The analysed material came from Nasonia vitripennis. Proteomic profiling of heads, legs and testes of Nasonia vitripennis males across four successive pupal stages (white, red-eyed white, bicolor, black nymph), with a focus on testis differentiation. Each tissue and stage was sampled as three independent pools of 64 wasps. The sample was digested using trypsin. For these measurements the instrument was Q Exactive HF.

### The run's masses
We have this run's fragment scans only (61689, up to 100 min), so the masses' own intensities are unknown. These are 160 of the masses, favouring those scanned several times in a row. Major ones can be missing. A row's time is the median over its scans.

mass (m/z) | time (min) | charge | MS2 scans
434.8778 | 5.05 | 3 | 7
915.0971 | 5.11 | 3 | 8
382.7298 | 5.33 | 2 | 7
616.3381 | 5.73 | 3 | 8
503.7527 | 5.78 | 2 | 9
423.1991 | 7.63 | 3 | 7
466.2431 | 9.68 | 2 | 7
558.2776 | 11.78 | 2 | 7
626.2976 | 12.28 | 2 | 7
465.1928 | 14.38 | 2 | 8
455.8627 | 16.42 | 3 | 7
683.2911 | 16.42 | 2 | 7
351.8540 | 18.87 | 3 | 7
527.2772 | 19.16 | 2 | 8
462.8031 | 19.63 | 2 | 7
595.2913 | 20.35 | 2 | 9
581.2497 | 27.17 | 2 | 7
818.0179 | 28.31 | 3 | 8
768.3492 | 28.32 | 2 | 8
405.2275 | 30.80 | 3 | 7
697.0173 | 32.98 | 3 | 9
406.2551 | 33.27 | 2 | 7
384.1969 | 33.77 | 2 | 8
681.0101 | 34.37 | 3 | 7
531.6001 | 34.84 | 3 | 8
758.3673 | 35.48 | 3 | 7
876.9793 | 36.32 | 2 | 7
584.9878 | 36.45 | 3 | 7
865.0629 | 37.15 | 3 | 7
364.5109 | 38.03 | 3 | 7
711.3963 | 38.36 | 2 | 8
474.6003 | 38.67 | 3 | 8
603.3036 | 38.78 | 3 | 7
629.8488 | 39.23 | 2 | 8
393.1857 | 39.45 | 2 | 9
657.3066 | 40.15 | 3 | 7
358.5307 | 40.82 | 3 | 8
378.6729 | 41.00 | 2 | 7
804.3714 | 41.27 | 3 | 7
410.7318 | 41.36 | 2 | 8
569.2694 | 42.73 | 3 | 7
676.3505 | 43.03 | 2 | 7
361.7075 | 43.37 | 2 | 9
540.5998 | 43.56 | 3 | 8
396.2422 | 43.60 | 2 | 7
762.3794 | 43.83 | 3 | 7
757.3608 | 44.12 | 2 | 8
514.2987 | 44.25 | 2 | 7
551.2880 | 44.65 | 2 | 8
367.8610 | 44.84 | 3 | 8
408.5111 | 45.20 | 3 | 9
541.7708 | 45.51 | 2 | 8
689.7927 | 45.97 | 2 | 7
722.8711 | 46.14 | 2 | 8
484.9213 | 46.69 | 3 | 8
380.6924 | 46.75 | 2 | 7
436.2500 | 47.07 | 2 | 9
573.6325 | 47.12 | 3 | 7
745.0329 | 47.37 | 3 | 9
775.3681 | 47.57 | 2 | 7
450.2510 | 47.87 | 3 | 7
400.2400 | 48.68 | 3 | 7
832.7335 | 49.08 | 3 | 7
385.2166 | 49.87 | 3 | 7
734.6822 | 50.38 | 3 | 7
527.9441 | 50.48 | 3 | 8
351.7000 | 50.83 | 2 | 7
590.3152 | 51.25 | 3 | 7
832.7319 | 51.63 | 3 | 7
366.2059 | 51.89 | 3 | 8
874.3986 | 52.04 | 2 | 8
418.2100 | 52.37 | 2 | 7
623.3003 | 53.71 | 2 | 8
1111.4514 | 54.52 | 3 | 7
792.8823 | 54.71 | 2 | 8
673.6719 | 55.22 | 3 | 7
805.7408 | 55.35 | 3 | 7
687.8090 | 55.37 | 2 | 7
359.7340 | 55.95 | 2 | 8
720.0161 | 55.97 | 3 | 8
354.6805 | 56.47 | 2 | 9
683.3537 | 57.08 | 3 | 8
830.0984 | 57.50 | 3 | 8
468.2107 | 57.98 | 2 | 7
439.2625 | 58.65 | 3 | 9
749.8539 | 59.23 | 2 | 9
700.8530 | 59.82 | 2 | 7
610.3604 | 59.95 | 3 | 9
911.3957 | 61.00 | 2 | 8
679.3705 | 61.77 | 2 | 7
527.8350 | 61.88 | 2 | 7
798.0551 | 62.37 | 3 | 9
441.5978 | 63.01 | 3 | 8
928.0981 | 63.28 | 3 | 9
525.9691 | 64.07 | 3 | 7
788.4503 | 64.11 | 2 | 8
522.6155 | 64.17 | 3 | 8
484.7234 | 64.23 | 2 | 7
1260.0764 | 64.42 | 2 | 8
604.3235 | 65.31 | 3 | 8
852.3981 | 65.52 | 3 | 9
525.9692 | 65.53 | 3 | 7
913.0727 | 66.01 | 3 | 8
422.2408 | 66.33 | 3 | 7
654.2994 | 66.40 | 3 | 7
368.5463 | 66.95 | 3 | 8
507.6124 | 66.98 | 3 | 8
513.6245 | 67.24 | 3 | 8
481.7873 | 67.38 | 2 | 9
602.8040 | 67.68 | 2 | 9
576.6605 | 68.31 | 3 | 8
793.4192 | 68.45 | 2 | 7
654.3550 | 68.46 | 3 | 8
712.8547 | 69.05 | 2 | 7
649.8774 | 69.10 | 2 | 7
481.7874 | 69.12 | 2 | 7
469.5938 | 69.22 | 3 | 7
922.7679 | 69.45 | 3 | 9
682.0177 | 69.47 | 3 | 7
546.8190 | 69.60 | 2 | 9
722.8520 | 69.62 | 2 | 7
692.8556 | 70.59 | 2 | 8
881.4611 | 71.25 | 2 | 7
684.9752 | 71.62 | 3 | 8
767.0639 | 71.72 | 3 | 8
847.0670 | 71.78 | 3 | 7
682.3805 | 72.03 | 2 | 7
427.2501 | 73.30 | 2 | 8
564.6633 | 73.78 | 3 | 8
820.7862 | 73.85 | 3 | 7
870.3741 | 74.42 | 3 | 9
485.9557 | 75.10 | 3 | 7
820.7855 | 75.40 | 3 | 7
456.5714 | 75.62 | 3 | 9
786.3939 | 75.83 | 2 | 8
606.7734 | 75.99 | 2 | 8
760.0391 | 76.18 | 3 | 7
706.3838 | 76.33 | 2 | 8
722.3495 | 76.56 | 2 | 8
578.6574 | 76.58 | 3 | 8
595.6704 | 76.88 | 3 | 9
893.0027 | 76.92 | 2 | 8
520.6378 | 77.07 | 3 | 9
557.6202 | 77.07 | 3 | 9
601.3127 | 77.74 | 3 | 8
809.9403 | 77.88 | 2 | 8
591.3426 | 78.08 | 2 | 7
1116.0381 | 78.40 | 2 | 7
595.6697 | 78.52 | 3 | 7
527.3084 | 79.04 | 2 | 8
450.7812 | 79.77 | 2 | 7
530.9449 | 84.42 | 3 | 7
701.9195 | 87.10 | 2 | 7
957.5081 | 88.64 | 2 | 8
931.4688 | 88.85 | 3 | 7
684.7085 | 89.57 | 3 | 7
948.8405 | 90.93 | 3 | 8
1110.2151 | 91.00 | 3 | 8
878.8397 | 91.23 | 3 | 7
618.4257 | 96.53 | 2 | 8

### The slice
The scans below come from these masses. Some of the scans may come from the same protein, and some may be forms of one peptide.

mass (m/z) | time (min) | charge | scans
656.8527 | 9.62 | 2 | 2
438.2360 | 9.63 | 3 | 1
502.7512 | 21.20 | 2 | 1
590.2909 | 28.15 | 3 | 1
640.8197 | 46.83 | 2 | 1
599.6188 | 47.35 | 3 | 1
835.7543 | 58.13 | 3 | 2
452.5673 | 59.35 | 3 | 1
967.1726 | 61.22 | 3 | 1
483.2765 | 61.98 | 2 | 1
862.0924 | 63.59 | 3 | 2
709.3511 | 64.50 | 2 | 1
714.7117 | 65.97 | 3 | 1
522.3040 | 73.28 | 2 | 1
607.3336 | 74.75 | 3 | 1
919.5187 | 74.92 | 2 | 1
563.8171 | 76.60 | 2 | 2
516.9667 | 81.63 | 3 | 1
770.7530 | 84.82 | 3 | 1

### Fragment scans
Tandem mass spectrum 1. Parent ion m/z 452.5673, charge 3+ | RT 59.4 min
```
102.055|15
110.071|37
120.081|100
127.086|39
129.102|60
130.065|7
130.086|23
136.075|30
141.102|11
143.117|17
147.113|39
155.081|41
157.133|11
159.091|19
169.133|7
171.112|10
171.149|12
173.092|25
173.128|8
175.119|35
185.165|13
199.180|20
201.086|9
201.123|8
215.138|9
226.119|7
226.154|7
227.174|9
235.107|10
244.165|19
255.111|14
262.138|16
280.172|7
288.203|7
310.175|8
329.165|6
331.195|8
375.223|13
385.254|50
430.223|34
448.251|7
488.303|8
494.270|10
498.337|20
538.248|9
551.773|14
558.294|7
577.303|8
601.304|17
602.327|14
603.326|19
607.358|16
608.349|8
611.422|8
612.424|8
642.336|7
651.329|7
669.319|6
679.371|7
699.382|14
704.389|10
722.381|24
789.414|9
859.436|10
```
Candidate sequences:
1. GPVGWHDLATFR, probability 99%
Marked peaks: imm(H) = 110.071, imm(F) = 120.081, a2 = 127.086, b2 = 155.081, imm(W) = 159.091, y1 = 175.119, a3 = 226.154, y7^2 = 430.223, y4 = 494.270, y9^2 = 551.773, y10^2 = 601.304, y5 = 607.358, y6 = 722.381, y7 = 859.436

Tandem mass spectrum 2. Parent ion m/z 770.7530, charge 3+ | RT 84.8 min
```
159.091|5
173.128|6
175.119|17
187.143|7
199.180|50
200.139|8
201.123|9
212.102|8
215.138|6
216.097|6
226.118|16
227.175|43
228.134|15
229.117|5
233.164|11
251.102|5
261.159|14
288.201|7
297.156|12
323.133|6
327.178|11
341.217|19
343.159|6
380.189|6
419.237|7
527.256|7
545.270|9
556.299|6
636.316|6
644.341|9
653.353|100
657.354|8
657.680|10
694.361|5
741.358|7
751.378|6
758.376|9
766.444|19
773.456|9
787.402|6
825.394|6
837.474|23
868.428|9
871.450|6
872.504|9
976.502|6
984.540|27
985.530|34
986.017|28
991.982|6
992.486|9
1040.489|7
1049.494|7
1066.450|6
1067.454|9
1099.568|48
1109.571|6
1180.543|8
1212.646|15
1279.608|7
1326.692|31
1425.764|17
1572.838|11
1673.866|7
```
Candidate sequences:
1. ILNPGAATFVNIDFALPHMLR, probability 99%
Marked peaks: y1 = 175.119, a2 = 199.180, internal-LN-28 = 200.139, internal-ID-28 = 201.123, internal-NP = 212.102, internal-PGA = 226.118, b2 = 227.175, internal-LN = 228.134, internal-ID = 229.117, y2 = 288.201, internal-PGAA = 297.156, y5^2 = 327.178, b3 = 341.217, internal-NID = 343.159, y3 = 419.237, internal-PGAATF = 545.270, y4 = 556.299, y5-17 = 636.316, y5 = 653.353, y6 = 766.444, y7 = 837.474, y18-18^2 = 976.502, b10 = 984.540, y18^2 = 985.530, y9 = 1099.568, y10 = 1212.646, b13 = 1326.692, y12 = 1425.764, y13 = 1572.838, y14 = 1673.866

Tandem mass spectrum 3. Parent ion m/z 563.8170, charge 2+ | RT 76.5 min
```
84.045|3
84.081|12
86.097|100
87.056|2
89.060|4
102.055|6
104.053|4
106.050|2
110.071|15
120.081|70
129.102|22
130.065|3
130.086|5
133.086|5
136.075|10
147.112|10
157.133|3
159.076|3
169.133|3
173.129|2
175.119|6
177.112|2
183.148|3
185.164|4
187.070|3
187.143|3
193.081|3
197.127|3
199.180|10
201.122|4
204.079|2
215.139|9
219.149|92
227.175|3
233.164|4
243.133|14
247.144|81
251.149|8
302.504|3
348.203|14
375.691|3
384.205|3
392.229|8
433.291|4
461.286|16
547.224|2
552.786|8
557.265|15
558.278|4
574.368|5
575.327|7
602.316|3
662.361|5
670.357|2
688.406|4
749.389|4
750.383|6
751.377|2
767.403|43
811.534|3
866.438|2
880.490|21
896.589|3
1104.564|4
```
Candidate sequences:
1. FVIPLHLNSS, probability 99%
Marked peaks: imm(L/I) = 86.097, imm(N) = 87.056, y1 = 106.050, imm(H) = 110.071, imm(F) = 120.081, y2 = 193.081, a2 = 219.149, b2 = 247.144, internal-LH = 251.149, internal-PLH = 348.203, y7-17^2 = 375.691, y7^2 = 384.205, internal-IPLH = 461.286, y5 = 557.265, internal-PLHLN = 575.327, internal-PLHLNS = 662.361, y6 = 670.357, y7-18 = 749.389, y7-17 = 750.383, y7 = 767.403, y8 = 880.490

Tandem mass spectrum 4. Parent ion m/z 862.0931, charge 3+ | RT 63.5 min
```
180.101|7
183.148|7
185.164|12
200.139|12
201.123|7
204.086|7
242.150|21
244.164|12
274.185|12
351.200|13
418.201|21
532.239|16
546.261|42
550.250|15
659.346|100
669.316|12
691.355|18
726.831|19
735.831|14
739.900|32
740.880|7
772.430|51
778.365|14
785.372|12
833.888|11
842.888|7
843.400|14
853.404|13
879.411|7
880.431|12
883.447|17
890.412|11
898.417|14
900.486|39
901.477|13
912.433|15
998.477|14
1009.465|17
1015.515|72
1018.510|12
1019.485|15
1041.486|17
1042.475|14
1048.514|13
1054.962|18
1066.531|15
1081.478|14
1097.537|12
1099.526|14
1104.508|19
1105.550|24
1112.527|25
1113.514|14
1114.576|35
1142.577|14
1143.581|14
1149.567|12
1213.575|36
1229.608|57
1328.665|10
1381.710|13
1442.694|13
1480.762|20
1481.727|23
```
Candidate sequences: unidentified

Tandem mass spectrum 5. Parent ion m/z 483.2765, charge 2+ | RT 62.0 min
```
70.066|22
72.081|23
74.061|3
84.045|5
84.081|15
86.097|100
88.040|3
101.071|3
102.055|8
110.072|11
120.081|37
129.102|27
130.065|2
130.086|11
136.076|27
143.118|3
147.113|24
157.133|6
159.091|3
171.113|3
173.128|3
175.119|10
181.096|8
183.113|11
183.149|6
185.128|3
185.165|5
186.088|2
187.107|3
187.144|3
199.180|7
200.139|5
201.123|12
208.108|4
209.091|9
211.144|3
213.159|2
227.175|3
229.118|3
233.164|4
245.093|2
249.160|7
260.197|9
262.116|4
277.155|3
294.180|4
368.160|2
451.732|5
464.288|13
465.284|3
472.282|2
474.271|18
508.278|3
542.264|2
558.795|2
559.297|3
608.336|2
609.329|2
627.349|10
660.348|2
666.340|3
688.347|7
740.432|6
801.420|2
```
Candidate sequences:
1. QPLYGFLK, probability 99%
Marked peaks: imm(P) = 70.066, imm(Q-17) = 84.045, imm(K-17) = 84.081, imm(L/I) = 86.097, a1 = 101.071, imm(F) = 120.081, y1-18 = 129.102, y1-17 = 130.086, imm(Y) = 136.076, y1 = 147.113, internal-PL-28 = 183.149, b2-18 = 208.108, b2-17 = 209.091, internal-PL = 211.144, internal-LY-28 = 249.160, y2 = 260.197, internal-LY = 277.155, internal-YGF = 368.160, y4 = 464.288, parent-18^2 = 474.271, b5-17 = 542.264, y5 = 627.349, b6-18 = 688.347, y6 = 740.432, b7-18 = 801.420

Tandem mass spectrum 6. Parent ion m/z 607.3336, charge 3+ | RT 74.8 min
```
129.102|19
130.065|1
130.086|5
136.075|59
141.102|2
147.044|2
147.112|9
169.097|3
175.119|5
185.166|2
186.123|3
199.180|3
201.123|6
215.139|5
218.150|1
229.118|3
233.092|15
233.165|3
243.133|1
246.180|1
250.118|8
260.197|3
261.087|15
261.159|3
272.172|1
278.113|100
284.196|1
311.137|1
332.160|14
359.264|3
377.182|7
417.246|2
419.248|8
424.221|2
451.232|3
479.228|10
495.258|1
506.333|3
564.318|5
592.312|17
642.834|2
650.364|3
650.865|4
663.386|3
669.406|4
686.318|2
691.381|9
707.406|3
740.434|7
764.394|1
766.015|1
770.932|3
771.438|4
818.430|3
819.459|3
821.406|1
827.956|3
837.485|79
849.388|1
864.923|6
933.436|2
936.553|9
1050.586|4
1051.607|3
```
Relative to scan 5, this peptide measures about 854.44 Da heavier. Recurring here: scan 5's y1, y2 and y6.
Candidate sequences:
1. LGPM[+15.9949]NPTKQPLYGFLK, probability 85%
Marked peaks: y1-18 = 129.102, y1-17 = 130.086, imm(Y) = 136.075, y1 = 147.112, y2 = 260.197, y7^2 = 419.248, internal-PLYGFL = 691.381, y6 = 740.434, y7 = 837.485

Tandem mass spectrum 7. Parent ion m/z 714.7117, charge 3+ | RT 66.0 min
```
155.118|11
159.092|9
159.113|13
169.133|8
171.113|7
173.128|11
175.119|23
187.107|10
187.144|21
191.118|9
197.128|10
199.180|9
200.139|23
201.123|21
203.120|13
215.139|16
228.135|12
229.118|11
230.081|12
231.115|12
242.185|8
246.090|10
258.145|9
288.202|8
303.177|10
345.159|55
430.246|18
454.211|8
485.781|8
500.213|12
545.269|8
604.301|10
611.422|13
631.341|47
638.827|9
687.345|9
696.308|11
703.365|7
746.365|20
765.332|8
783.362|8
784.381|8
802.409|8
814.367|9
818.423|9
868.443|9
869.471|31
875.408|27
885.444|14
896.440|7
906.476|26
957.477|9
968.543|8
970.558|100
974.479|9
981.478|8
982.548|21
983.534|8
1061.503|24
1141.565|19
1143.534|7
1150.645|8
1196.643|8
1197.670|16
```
Candidate sequences:
1. AKDILNVDIVSVEDPSTAQK, probability 90%
Marked peaks: b2 = 200.139, y2-17 = 258.145, y6 = 631.341, y7 = 746.365, b8 = 869.471, y8 = 875.408, y9 = 974.479, b9 = 982.548, y10 = 1061.503, b11-18 = 1150.645

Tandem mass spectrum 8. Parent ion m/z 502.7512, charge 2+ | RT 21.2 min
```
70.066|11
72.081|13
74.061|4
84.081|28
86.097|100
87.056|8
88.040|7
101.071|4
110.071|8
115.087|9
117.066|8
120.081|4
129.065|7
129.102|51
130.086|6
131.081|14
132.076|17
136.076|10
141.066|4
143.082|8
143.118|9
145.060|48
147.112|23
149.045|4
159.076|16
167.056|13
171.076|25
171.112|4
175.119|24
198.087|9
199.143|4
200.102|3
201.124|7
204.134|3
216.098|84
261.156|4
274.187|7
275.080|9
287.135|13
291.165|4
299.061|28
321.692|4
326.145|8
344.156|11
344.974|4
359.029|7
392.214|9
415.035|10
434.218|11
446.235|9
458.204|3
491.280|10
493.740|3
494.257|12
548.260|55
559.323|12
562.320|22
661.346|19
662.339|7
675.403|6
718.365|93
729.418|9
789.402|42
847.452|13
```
Candidate sequences:
1. SGAAGINC[+57.0215]VR, probability 99%
Marked peaks: imm(V) = 72.081, imm(L/I) = 86.097, imm(N) = 87.056, internal-GA-28 = 101.071, internal-AA-28 = 115.087, a2 = 117.066, internal-GA = 129.065, internal-AA = 143.082, internal-GI-28 = 143.118, b2 = 145.060, internal-GI = 171.112, y1 = 175.119, b3-18 = 198.087, internal-GAA = 200.102, b3 = 216.098, y2 = 274.187, internal-NC[+57.0215] = 275.080, b4 = 287.135, b5-18 = 326.145, b5 = 344.156, y3 = 434.218, parent-18^2 = 493.740, y4 = 548.260, y5 = 661.346, y6 = 718.365, y7 = 789.402
Probable second peptide in the scan: GTGDIAVTGSK, 2+, precursor 503.26. Ions: y1 = 147.112, b2 = 159.076, y3 = 291.165, y4 = 392.214, y5 = 491.280, y6 = 562.320, y7 = 675.403, y9 = 847.452

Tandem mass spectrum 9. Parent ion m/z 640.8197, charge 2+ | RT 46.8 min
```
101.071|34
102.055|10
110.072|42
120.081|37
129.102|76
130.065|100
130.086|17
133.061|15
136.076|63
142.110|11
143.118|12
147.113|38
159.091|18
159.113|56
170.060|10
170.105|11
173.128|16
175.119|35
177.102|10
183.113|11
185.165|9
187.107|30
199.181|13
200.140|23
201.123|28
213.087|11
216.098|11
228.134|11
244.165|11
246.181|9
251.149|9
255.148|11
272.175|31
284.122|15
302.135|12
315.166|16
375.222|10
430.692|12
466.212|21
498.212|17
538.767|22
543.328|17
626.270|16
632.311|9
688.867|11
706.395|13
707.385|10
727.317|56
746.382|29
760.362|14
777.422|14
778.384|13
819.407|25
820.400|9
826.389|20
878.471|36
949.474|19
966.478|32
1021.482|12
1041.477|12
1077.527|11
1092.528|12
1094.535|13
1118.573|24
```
Candidate sequences:
1. SVQFSEEVEVK, probability 99%
Marked peaks: imm(Q) = 101.071, imm(E) = 102.055, imm(F) = 120.081, y1-18 = 129.102, y1-17 = 130.086, y1 = 147.113, a2 = 159.113, b2 = 187.107, y2 = 246.181, b3 = 315.166, y3 = 375.222, y9-18^2 = 538.767, parent-17^2 = 632.311, y7 = 819.407, y8 = 966.478, y9 = 1094.535
Probable second peptide in the scan: EYRDLTVSGAVTQC[+57.0215]YR, 3+, precursor 639.98. Ions: y1 = 175.119, y3 = 498.212, y4 = 626.270, y5 = 727.317, y6 = 826.389, y9 = 1041.477, b10 = 1092.528

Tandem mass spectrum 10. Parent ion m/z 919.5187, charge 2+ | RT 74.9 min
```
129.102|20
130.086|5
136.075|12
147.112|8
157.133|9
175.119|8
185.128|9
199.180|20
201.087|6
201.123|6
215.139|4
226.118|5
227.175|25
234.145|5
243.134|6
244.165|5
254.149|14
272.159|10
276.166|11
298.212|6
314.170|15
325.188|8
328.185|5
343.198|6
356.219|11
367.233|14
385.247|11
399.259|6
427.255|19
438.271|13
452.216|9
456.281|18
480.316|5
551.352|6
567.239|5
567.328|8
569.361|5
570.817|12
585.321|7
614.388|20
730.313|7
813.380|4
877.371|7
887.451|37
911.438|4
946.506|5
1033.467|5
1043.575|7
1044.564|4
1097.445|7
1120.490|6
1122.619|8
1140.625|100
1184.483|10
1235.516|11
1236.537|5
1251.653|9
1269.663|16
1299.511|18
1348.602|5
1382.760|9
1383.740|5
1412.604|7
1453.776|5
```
Candidate sequences:
1. ASILAIEPPSSGTPGIISK, probability 98%
Marked peaks: y1-18 = 129.102, y1-17 = 130.086, y1 = 147.112, internal-LA-28 = 157.133, internal-LA = 185.128, internal-SI = 201.123, internal-IE-28 = 215.139, y2 = 234.145, internal-IE = 243.134, a3 = 244.165, b3-18 = 254.149, b3 = 272.159, internal-ILA = 298.212, internal-AIE = 314.170, b4-18 = 367.233, b4 = 385.247, b5-18 = 438.271, b5 = 456.281, b6-18 = 551.352, b6 = 569.361, y12^2 = 570.817, y6 = 614.388, y10 = 946.506, y11 = 1043.575, y12-18 = 1122.619, y12 = 1140.625, y13-18 = 1251.653, y13 = 1269.663, y14 = 1382.760, y15 = 1453.776
Probable second peptide in the scan: ILEAIDSGYFYDTM[+15.9949]GK, 2+, precursor 919.93. Ions: b2 = 227.175, b3 = 356.219, b4 = 427.255, y4 = 452.216, y5 = 567.239, y7 = 877.371, y10 = 1184.483, y11 = 1299.511, y12 = 1412.604

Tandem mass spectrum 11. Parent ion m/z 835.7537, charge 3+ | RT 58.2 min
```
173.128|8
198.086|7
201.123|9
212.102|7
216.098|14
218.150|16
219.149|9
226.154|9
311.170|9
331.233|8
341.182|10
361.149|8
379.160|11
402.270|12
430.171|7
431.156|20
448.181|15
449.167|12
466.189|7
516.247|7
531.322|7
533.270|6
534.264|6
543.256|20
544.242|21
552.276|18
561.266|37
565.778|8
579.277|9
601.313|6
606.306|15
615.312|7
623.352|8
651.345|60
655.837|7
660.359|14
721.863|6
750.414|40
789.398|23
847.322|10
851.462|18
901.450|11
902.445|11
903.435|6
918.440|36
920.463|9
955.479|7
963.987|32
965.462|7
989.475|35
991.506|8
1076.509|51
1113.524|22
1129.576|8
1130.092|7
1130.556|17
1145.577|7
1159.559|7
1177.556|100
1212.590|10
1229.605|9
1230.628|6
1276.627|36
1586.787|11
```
Candidate sequences:
1. QSYSIPKDPNVVTSAEEEEAIAK, probability 99%
Marked peaks: b2-18 = 198.086, y2-17 = 201.123, internal-PN = 212.102, b2 = 216.098, y2 = 218.150, internal-PK = 226.154, internal-PNV = 311.170, y3 = 331.233, internal-PKD = 341.182, b3-18 = 361.149, b3 = 379.160, y4 = 402.270, b4-18 = 448.181, b4-17 = 449.167, b4 = 466.189, internal-PKDPN = 552.276, b5-18 = 561.266, b10^2 = 565.778, b5 = 579.277, b11-18^2 = 606.306, b11^2 = 615.312, internal-PKDPNV = 651.345, b12-18^2 = 655.837, y6 = 660.359, y7 = 789.398, b8-18 = 901.450, y8 = 918.440, y18-17^2 = 955.479, y18^2 = 963.987, y9 = 989.475, y10 = 1076.509, b10-17 = 1113.524, b10 = 1130.556, y21^2 = 1145.577, y11 = 1177.556, b11-17 = 1212.590, b11 = 1229.605, y12 = 1276.627, y15 = 1586.787

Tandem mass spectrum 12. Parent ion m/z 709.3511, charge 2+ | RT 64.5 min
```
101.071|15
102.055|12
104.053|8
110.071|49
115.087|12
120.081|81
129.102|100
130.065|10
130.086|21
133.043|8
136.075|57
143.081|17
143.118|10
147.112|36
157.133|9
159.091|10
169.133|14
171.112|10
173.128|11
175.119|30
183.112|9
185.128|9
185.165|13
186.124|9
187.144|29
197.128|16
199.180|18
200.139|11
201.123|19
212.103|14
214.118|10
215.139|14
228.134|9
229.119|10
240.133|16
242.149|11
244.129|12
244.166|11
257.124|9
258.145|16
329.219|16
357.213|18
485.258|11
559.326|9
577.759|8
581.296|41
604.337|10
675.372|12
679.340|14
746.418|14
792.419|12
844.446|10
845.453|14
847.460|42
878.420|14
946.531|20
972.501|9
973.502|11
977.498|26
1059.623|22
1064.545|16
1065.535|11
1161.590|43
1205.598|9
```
Candidate sequences:
1. AANPSGQLEDFIR, probability 90%
Marked peaks: imm(Q) = 101.071, imm(E) = 102.055, a2 = 115.087, imm(F) = 120.081, b2 = 143.081, y1 = 175.119, b3 = 257.124, y10^2 = 581.296, y5 = 679.340, y6 = 792.419, y8 = 977.498, y10 = 1161.590

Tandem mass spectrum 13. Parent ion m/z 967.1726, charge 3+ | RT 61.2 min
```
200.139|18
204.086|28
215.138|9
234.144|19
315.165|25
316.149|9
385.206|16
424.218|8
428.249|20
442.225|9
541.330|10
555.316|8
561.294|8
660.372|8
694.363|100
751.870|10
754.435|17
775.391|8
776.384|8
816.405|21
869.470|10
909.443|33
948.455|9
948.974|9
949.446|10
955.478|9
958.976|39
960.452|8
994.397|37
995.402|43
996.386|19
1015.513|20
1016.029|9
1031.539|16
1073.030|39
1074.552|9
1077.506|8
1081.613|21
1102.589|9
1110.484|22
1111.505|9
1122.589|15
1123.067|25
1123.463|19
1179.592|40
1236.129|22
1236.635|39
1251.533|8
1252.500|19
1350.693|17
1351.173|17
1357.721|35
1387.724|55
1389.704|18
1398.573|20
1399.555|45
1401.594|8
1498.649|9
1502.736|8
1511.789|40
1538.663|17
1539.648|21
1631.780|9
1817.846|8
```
Candidate sequences:
1. AKDILNVDIVSVEDPSTAQKDVQAQSK isolated at M+1, probability 99%
Marked peaks: b2 = 200.139, y2 = 234.144, b3 = 315.165, internal-SVE = 316.149, b4 = 428.249, internal-LNVD = 442.225, b5 = 541.330, y5 = 561.294, y6 = 660.372, y13^2 = 694.363, y14^2 = 751.870, b7 = 754.435, y7 = 775.391, y15^2 = 816.405, b8 = 869.470, y17^2 = 909.443, y18^2 = 958.976, y19^2 = 1015.513, y9 = 1031.539, y20^2 = 1073.030, b10 = 1081.613, y10 = 1102.589, y22^2 = 1179.592, y23^2 = 1236.129, y23^2 iso1 = 1236.635, y13 = 1387.724, y14 = 1502.736, b14 = 1511.789, y15 = 1631.780

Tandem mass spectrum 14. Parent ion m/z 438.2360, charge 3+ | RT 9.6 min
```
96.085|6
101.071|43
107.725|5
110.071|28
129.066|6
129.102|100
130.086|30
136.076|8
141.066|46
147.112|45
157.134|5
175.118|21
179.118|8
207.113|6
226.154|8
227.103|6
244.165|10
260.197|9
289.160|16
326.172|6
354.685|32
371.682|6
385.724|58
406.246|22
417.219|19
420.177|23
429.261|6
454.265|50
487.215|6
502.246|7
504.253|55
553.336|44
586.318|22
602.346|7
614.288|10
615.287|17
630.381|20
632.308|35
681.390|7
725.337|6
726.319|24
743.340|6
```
Candidate sequences:
1. KPEVVQQSQNR, probability 99%
Marked peaks: imm(Q) = 101.071, y1 = 175.118, b2 = 226.154, y2 = 289.160, internal-PEV = 326.172, y6-18^2 = 371.682, y3 = 417.219, b4 = 454.265, y4 = 504.253, b5 = 553.336, y5-17 = 615.287, y5 = 632.308, b6 = 681.390, y6-17 = 743.340

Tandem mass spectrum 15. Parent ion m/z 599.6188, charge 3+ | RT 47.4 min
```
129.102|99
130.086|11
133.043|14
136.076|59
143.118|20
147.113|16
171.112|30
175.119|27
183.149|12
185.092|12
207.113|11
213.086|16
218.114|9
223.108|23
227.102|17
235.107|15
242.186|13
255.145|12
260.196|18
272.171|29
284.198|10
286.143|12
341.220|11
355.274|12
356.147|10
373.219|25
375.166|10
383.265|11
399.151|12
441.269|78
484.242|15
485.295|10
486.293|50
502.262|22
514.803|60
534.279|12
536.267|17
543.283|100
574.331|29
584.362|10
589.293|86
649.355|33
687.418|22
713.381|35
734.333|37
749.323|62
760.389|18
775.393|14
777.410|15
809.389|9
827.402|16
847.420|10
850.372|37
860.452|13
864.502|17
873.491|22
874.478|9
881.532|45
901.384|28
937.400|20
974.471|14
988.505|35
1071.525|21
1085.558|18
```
Candidate sequences:
1. LKADGIDFSTC[+57.0215]SETPR, probability 99%
Marked peaks: imm(C(cam)) = 133.043, y1 = 175.119, b2 = 242.186, y2-17 = 255.145, y2 = 272.171, y5-18^2 = 286.143, y3 = 373.219, y6^2 = 375.166, y4 = 502.262, y5 = 589.293, b7 = 713.381, y6 = 749.323, y7 = 850.372, b8 = 860.452, y8 = 937.400

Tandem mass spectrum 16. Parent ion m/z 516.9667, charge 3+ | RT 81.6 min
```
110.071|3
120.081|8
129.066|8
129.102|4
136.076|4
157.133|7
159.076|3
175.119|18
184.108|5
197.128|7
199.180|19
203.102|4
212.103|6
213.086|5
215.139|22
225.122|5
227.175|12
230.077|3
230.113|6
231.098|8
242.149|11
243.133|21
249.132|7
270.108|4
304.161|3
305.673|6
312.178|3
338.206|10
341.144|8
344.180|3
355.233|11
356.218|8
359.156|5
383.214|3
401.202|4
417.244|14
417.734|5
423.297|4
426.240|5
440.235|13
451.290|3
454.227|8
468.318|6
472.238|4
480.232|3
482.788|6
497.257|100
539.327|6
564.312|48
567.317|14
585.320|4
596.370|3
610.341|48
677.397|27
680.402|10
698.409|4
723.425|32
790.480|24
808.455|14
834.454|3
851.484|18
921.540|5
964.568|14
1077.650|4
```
Candidate sequences:
1. AGTEIILQLLGGAHR, probability 99%
Marked peaks: imm(H) = 110.071, b2 = 129.066, internal-GT = 159.076, y1 = 175.119, internal-II-28 = 199.180, internal-TE-28 = 203.102, b3-18 = 212.103, internal-TE-18 = 213.086, internal-EI-28 = 215.139, internal-EI-18 = 225.122, internal-II = 227.175, b3 = 230.113, internal-TE = 231.098, internal-LQ = 242.149, internal-EI = 243.133, y5^2 = 249.132, y6^2 = 305.673, y2 = 312.178, internal-EII-18 = 338.206, b4-18 = 341.144, internal-TEI = 344.180, internal-ILQ = 355.233, internal-EII = 356.218, b4 = 359.156, y3 = 383.214, internal-GTEI = 401.202, y8-17^2 = 417.734, y4 = 440.235, b5-18 = 454.227, internal-IILQ = 468.318, b5 = 472.238, y5-17 = 480.232, y9^2 = 482.788, y5 = 497.257, y10^2 = 539.327, b6-18 = 567.317, b6 = 585.320, y6 = 610.341, b7-18 = 680.402, b7 = 698.409, y7 = 723.425, b8-18 = 808.455, y8-17 = 834.454, y8 = 851.484, b9-18 = 921.540, y9 = 964.568, y10 = 1077.650

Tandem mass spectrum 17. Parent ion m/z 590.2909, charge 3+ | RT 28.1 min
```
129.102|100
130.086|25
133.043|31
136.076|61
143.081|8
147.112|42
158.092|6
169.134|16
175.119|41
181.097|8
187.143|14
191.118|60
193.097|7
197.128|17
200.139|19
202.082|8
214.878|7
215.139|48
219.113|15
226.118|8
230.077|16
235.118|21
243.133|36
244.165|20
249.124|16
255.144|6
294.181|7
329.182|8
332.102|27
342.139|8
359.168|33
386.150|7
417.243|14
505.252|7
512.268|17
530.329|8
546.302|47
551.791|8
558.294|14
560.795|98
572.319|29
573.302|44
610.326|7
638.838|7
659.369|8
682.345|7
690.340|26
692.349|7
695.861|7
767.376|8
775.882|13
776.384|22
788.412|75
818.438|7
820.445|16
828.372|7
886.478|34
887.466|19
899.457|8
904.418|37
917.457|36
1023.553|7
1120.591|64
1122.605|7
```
Candidate sequences:
1. AFC[+57.0215]NGVPHSSSHVTLR, probability 99%
Marked peaks: imm(C(cam)) = 133.043, y1-17 = 158.092, y1 = 175.119, a2 = 191.118, b2 = 219.113, internal-C[+57.0215]NG = 332.102, y9^2 = 512.268, y10-18^2 = 551.791, y10^2 = 560.795, y11^2 = 610.326, y12^2 = 638.838, y13^2 = 695.861, y14-17^2 = 767.376, y14^2 = 775.882, y14^2 iso1 = 776.384, y8 = 886.478, y9 = 1023.553, y10 = 1120.591

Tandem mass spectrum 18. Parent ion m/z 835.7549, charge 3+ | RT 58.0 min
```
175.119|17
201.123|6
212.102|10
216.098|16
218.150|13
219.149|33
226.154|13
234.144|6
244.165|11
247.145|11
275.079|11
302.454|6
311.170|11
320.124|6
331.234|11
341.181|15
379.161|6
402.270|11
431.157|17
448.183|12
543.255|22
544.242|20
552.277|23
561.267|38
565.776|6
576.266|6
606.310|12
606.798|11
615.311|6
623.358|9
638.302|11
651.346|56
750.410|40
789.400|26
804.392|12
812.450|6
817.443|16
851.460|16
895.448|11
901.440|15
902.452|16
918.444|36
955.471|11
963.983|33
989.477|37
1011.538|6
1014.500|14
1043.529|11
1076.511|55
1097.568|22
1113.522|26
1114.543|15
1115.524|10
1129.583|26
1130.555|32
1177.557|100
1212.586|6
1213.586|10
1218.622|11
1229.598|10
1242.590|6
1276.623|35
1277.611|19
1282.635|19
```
The same precursor as scan 11 and at about the same time. Recurring here: scan 11's y4, y7, y8, y9, y10, y11, y12 and y18^2.
Candidate sequences:
1. QSYSIPKDPNVVTSAEEEEAIAK, probability 90%
Marked peaks: y2-17 = 201.123, internal-PN = 212.102, b2 = 216.098, y2 = 218.150, internal-PK = 226.154, internal-PNV = 311.170, y3 = 331.234, internal-PKD = 341.181, b3 = 379.161, y4 = 402.270, b4-18 = 448.183, internal-PKDPN = 552.277, b5-18 = 561.267, b10^2 = 565.776, b11-18^2 = 606.310, b11-17^2 = 606.798, b11^2 = 615.311, internal-PKDPNV = 651.346, y7 = 789.400, b8-18 = 901.440, y8 = 918.444, y18-17^2 = 955.471, y18^2 = 963.983, y9 = 989.477, y10 = 1076.511, b10-17 = 1113.522, b10 = 1130.555, y11 = 1177.557, b11-17 = 1212.586, y12 = 1276.623

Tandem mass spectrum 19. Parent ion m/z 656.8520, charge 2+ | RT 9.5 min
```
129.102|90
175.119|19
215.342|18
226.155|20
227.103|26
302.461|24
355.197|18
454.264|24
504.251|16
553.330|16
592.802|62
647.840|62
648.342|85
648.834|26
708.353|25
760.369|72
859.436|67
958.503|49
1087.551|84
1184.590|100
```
Same neutral mass as scan 14, at another charge and at about the same time. Shared peaks include scan 14's b2, b4, b5, y1 and y4.
Candidate sequences:
1. KPEVVQQSQNR, probability 99%
Marked peaks: y1 = 175.119, b2 = 226.155, internal-PE = 227.103, b3 = 355.197, b4 = 454.264, y4 = 504.251, b5 = 553.330, y10^2 = 592.802, parent-18^2 = 647.840, parent-17^2 = 648.342, y6 = 760.369, y7 = 859.436, y8 = 958.503, y9 = 1087.551, y10 = 1184.590

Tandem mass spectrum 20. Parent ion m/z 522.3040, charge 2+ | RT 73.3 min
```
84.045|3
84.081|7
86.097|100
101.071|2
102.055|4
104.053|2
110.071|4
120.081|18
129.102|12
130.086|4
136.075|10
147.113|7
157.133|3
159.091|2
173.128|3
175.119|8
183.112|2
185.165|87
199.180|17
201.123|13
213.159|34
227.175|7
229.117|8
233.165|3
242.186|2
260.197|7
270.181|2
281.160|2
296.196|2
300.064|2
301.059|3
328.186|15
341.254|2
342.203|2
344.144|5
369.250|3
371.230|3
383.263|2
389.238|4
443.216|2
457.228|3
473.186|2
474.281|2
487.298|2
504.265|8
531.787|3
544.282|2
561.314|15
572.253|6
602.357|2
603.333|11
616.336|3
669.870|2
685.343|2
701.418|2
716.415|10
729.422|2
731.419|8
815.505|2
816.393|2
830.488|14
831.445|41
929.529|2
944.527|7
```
Candidate sequences:
1. VLDIVDELK, probability 99%
Marked peaks: imm(E-18) = 84.045, imm(K-17) = 84.081, imm(L/I) = 86.097, imm(E) = 102.055, y1-18 = 129.102, y1-17 = 130.086, y1 = 147.113, a2 = 185.165, internal-LD-28 = 201.123, b2 = 213.159, internal-LD = 229.117, y2-18 = 242.186, y2 = 260.197, b3 = 328.186, internal-LDI = 342.203, internal-VDE = 344.144, y3-18 = 371.230, y3 = 389.238, internal-IVDE = 457.228, y4 = 504.265, y5 = 603.333, y6 = 716.415, y7 = 831.445, y8 = 944.527
Probable second peptide in the scan: IVVGIPAFAR, 2+, precursor 521.82. Ions: y1 = 175.119, b4 = 369.250, y5 = 561.314, y7 = 731.419, y8 = 830.488

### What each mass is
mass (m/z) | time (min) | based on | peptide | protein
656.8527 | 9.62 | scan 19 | KPEVVQQSQNR | Enhancer of mRNA-decapping protein 3 (A0A7M7IW30)
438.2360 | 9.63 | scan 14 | KPEVVQQSQNR | Enhancer of mRNA-decapping protein 3 (A0A7M7IW30)
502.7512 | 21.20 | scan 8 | SGAAGINC[+57.0215]VR | Enhancer of mRNA-decapping protein 3 (A0A7M7IW30)
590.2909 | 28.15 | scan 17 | AFC[+57.0215]NGVPHSSSHVTLR | Enhancer of mRNA-decapping protein 3 (A0A7M7IW30)
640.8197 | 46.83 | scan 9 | SVQFSEEVEVK | Signal transducing adapter molecule 1 (A0A7M7G406)
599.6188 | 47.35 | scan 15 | LKADGIDFSTC[+57.0215]SETPR | Signal transducing adapter molecule 1 (A0A7M7G406)
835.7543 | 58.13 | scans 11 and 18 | QSYSIPKDPNVVTSAEEEEAIAK | Signal transducing adapter molecule 1 (A0A7M7G406)
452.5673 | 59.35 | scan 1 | GPVGWHDLATFR | Guanine nucleotide exchange factor MSS4 homolog (A0A7M7QAE2)
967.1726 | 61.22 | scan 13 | AKDILNVDIVSVEDPSTAQKDVQAQSK isolated at M+1 | Enhancer of mRNA-decapping protein 3 (A0A7M7IW30)
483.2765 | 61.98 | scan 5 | QPLYGFLK | Beta-hexosaminidase (A0A7M7Q678)
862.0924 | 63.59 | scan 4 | unassigned | -
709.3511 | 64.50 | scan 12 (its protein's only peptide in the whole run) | AANPSGQLEDFIR | Rab3 GTPase-activating protein catalytic subunit (A0A7M7GB59) (rests on one peptide)
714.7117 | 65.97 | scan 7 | AKDILNVDIVSVEDPSTAQK | Enhancer of mRNA-decapping protein 3 (A0A7M7IW30)
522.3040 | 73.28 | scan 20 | VLDIVDELK | Beta-hexosaminidase (A0A7M7Q678)
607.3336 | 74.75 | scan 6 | LGPM[+15.9949]NPTKQPLYGFLK | Beta-hexosaminidase (A0A7M7Q678)
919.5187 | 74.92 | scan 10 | ASILAIEPPSSGTPGIISK | Enhancer of mRNA-decapping protein 3 (A0A7M7IW30)
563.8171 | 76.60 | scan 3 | FVIPLHLNSS | Enhancer of mRNA-decapping protein 3 (A0A7M7IW30)
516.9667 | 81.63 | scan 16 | AGTEIILQLLGGAHR | Enhancer of mRNA-decapping protein 3 (A0A7M7IW30)
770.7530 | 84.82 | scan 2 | ILNPGAATFVNIDFALPHMLR | Guanine nucleotide exchange factor MSS4 homolog (A0A7M7QAE2)

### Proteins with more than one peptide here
- Scans 1 and 2: 2 peptides of Guanine nucleotide exchange factor MSS4 homolog (A0A7M7QAE2). These scans cover residues 31-51 and 98-109 of its 124 residues.
- Scans 3, 7, 8, 10, 13, 14, 16, 17 and 19: 8 peptides of Enhancer of mRNA-decapping protein 3 (100115104, A0A7M7IW30). These scans cover residues 38-80, 188-198, 272-286, 307-316, 390-408 and 453-462 of its 462 residues.
- Scans 5, 6 and 20: 3 peptides of Beta-hexosaminidase (A0A7M7Q678). These scans cover residues 308-323 and 380-388 of its 542 residues.
- Scans 9, 11, 15 and 18: 3 peptides of Signal transducing adapter molecule 1 (A0A7M7G406). These scans cover residues 140-178 and 295-305 of its 608 residues.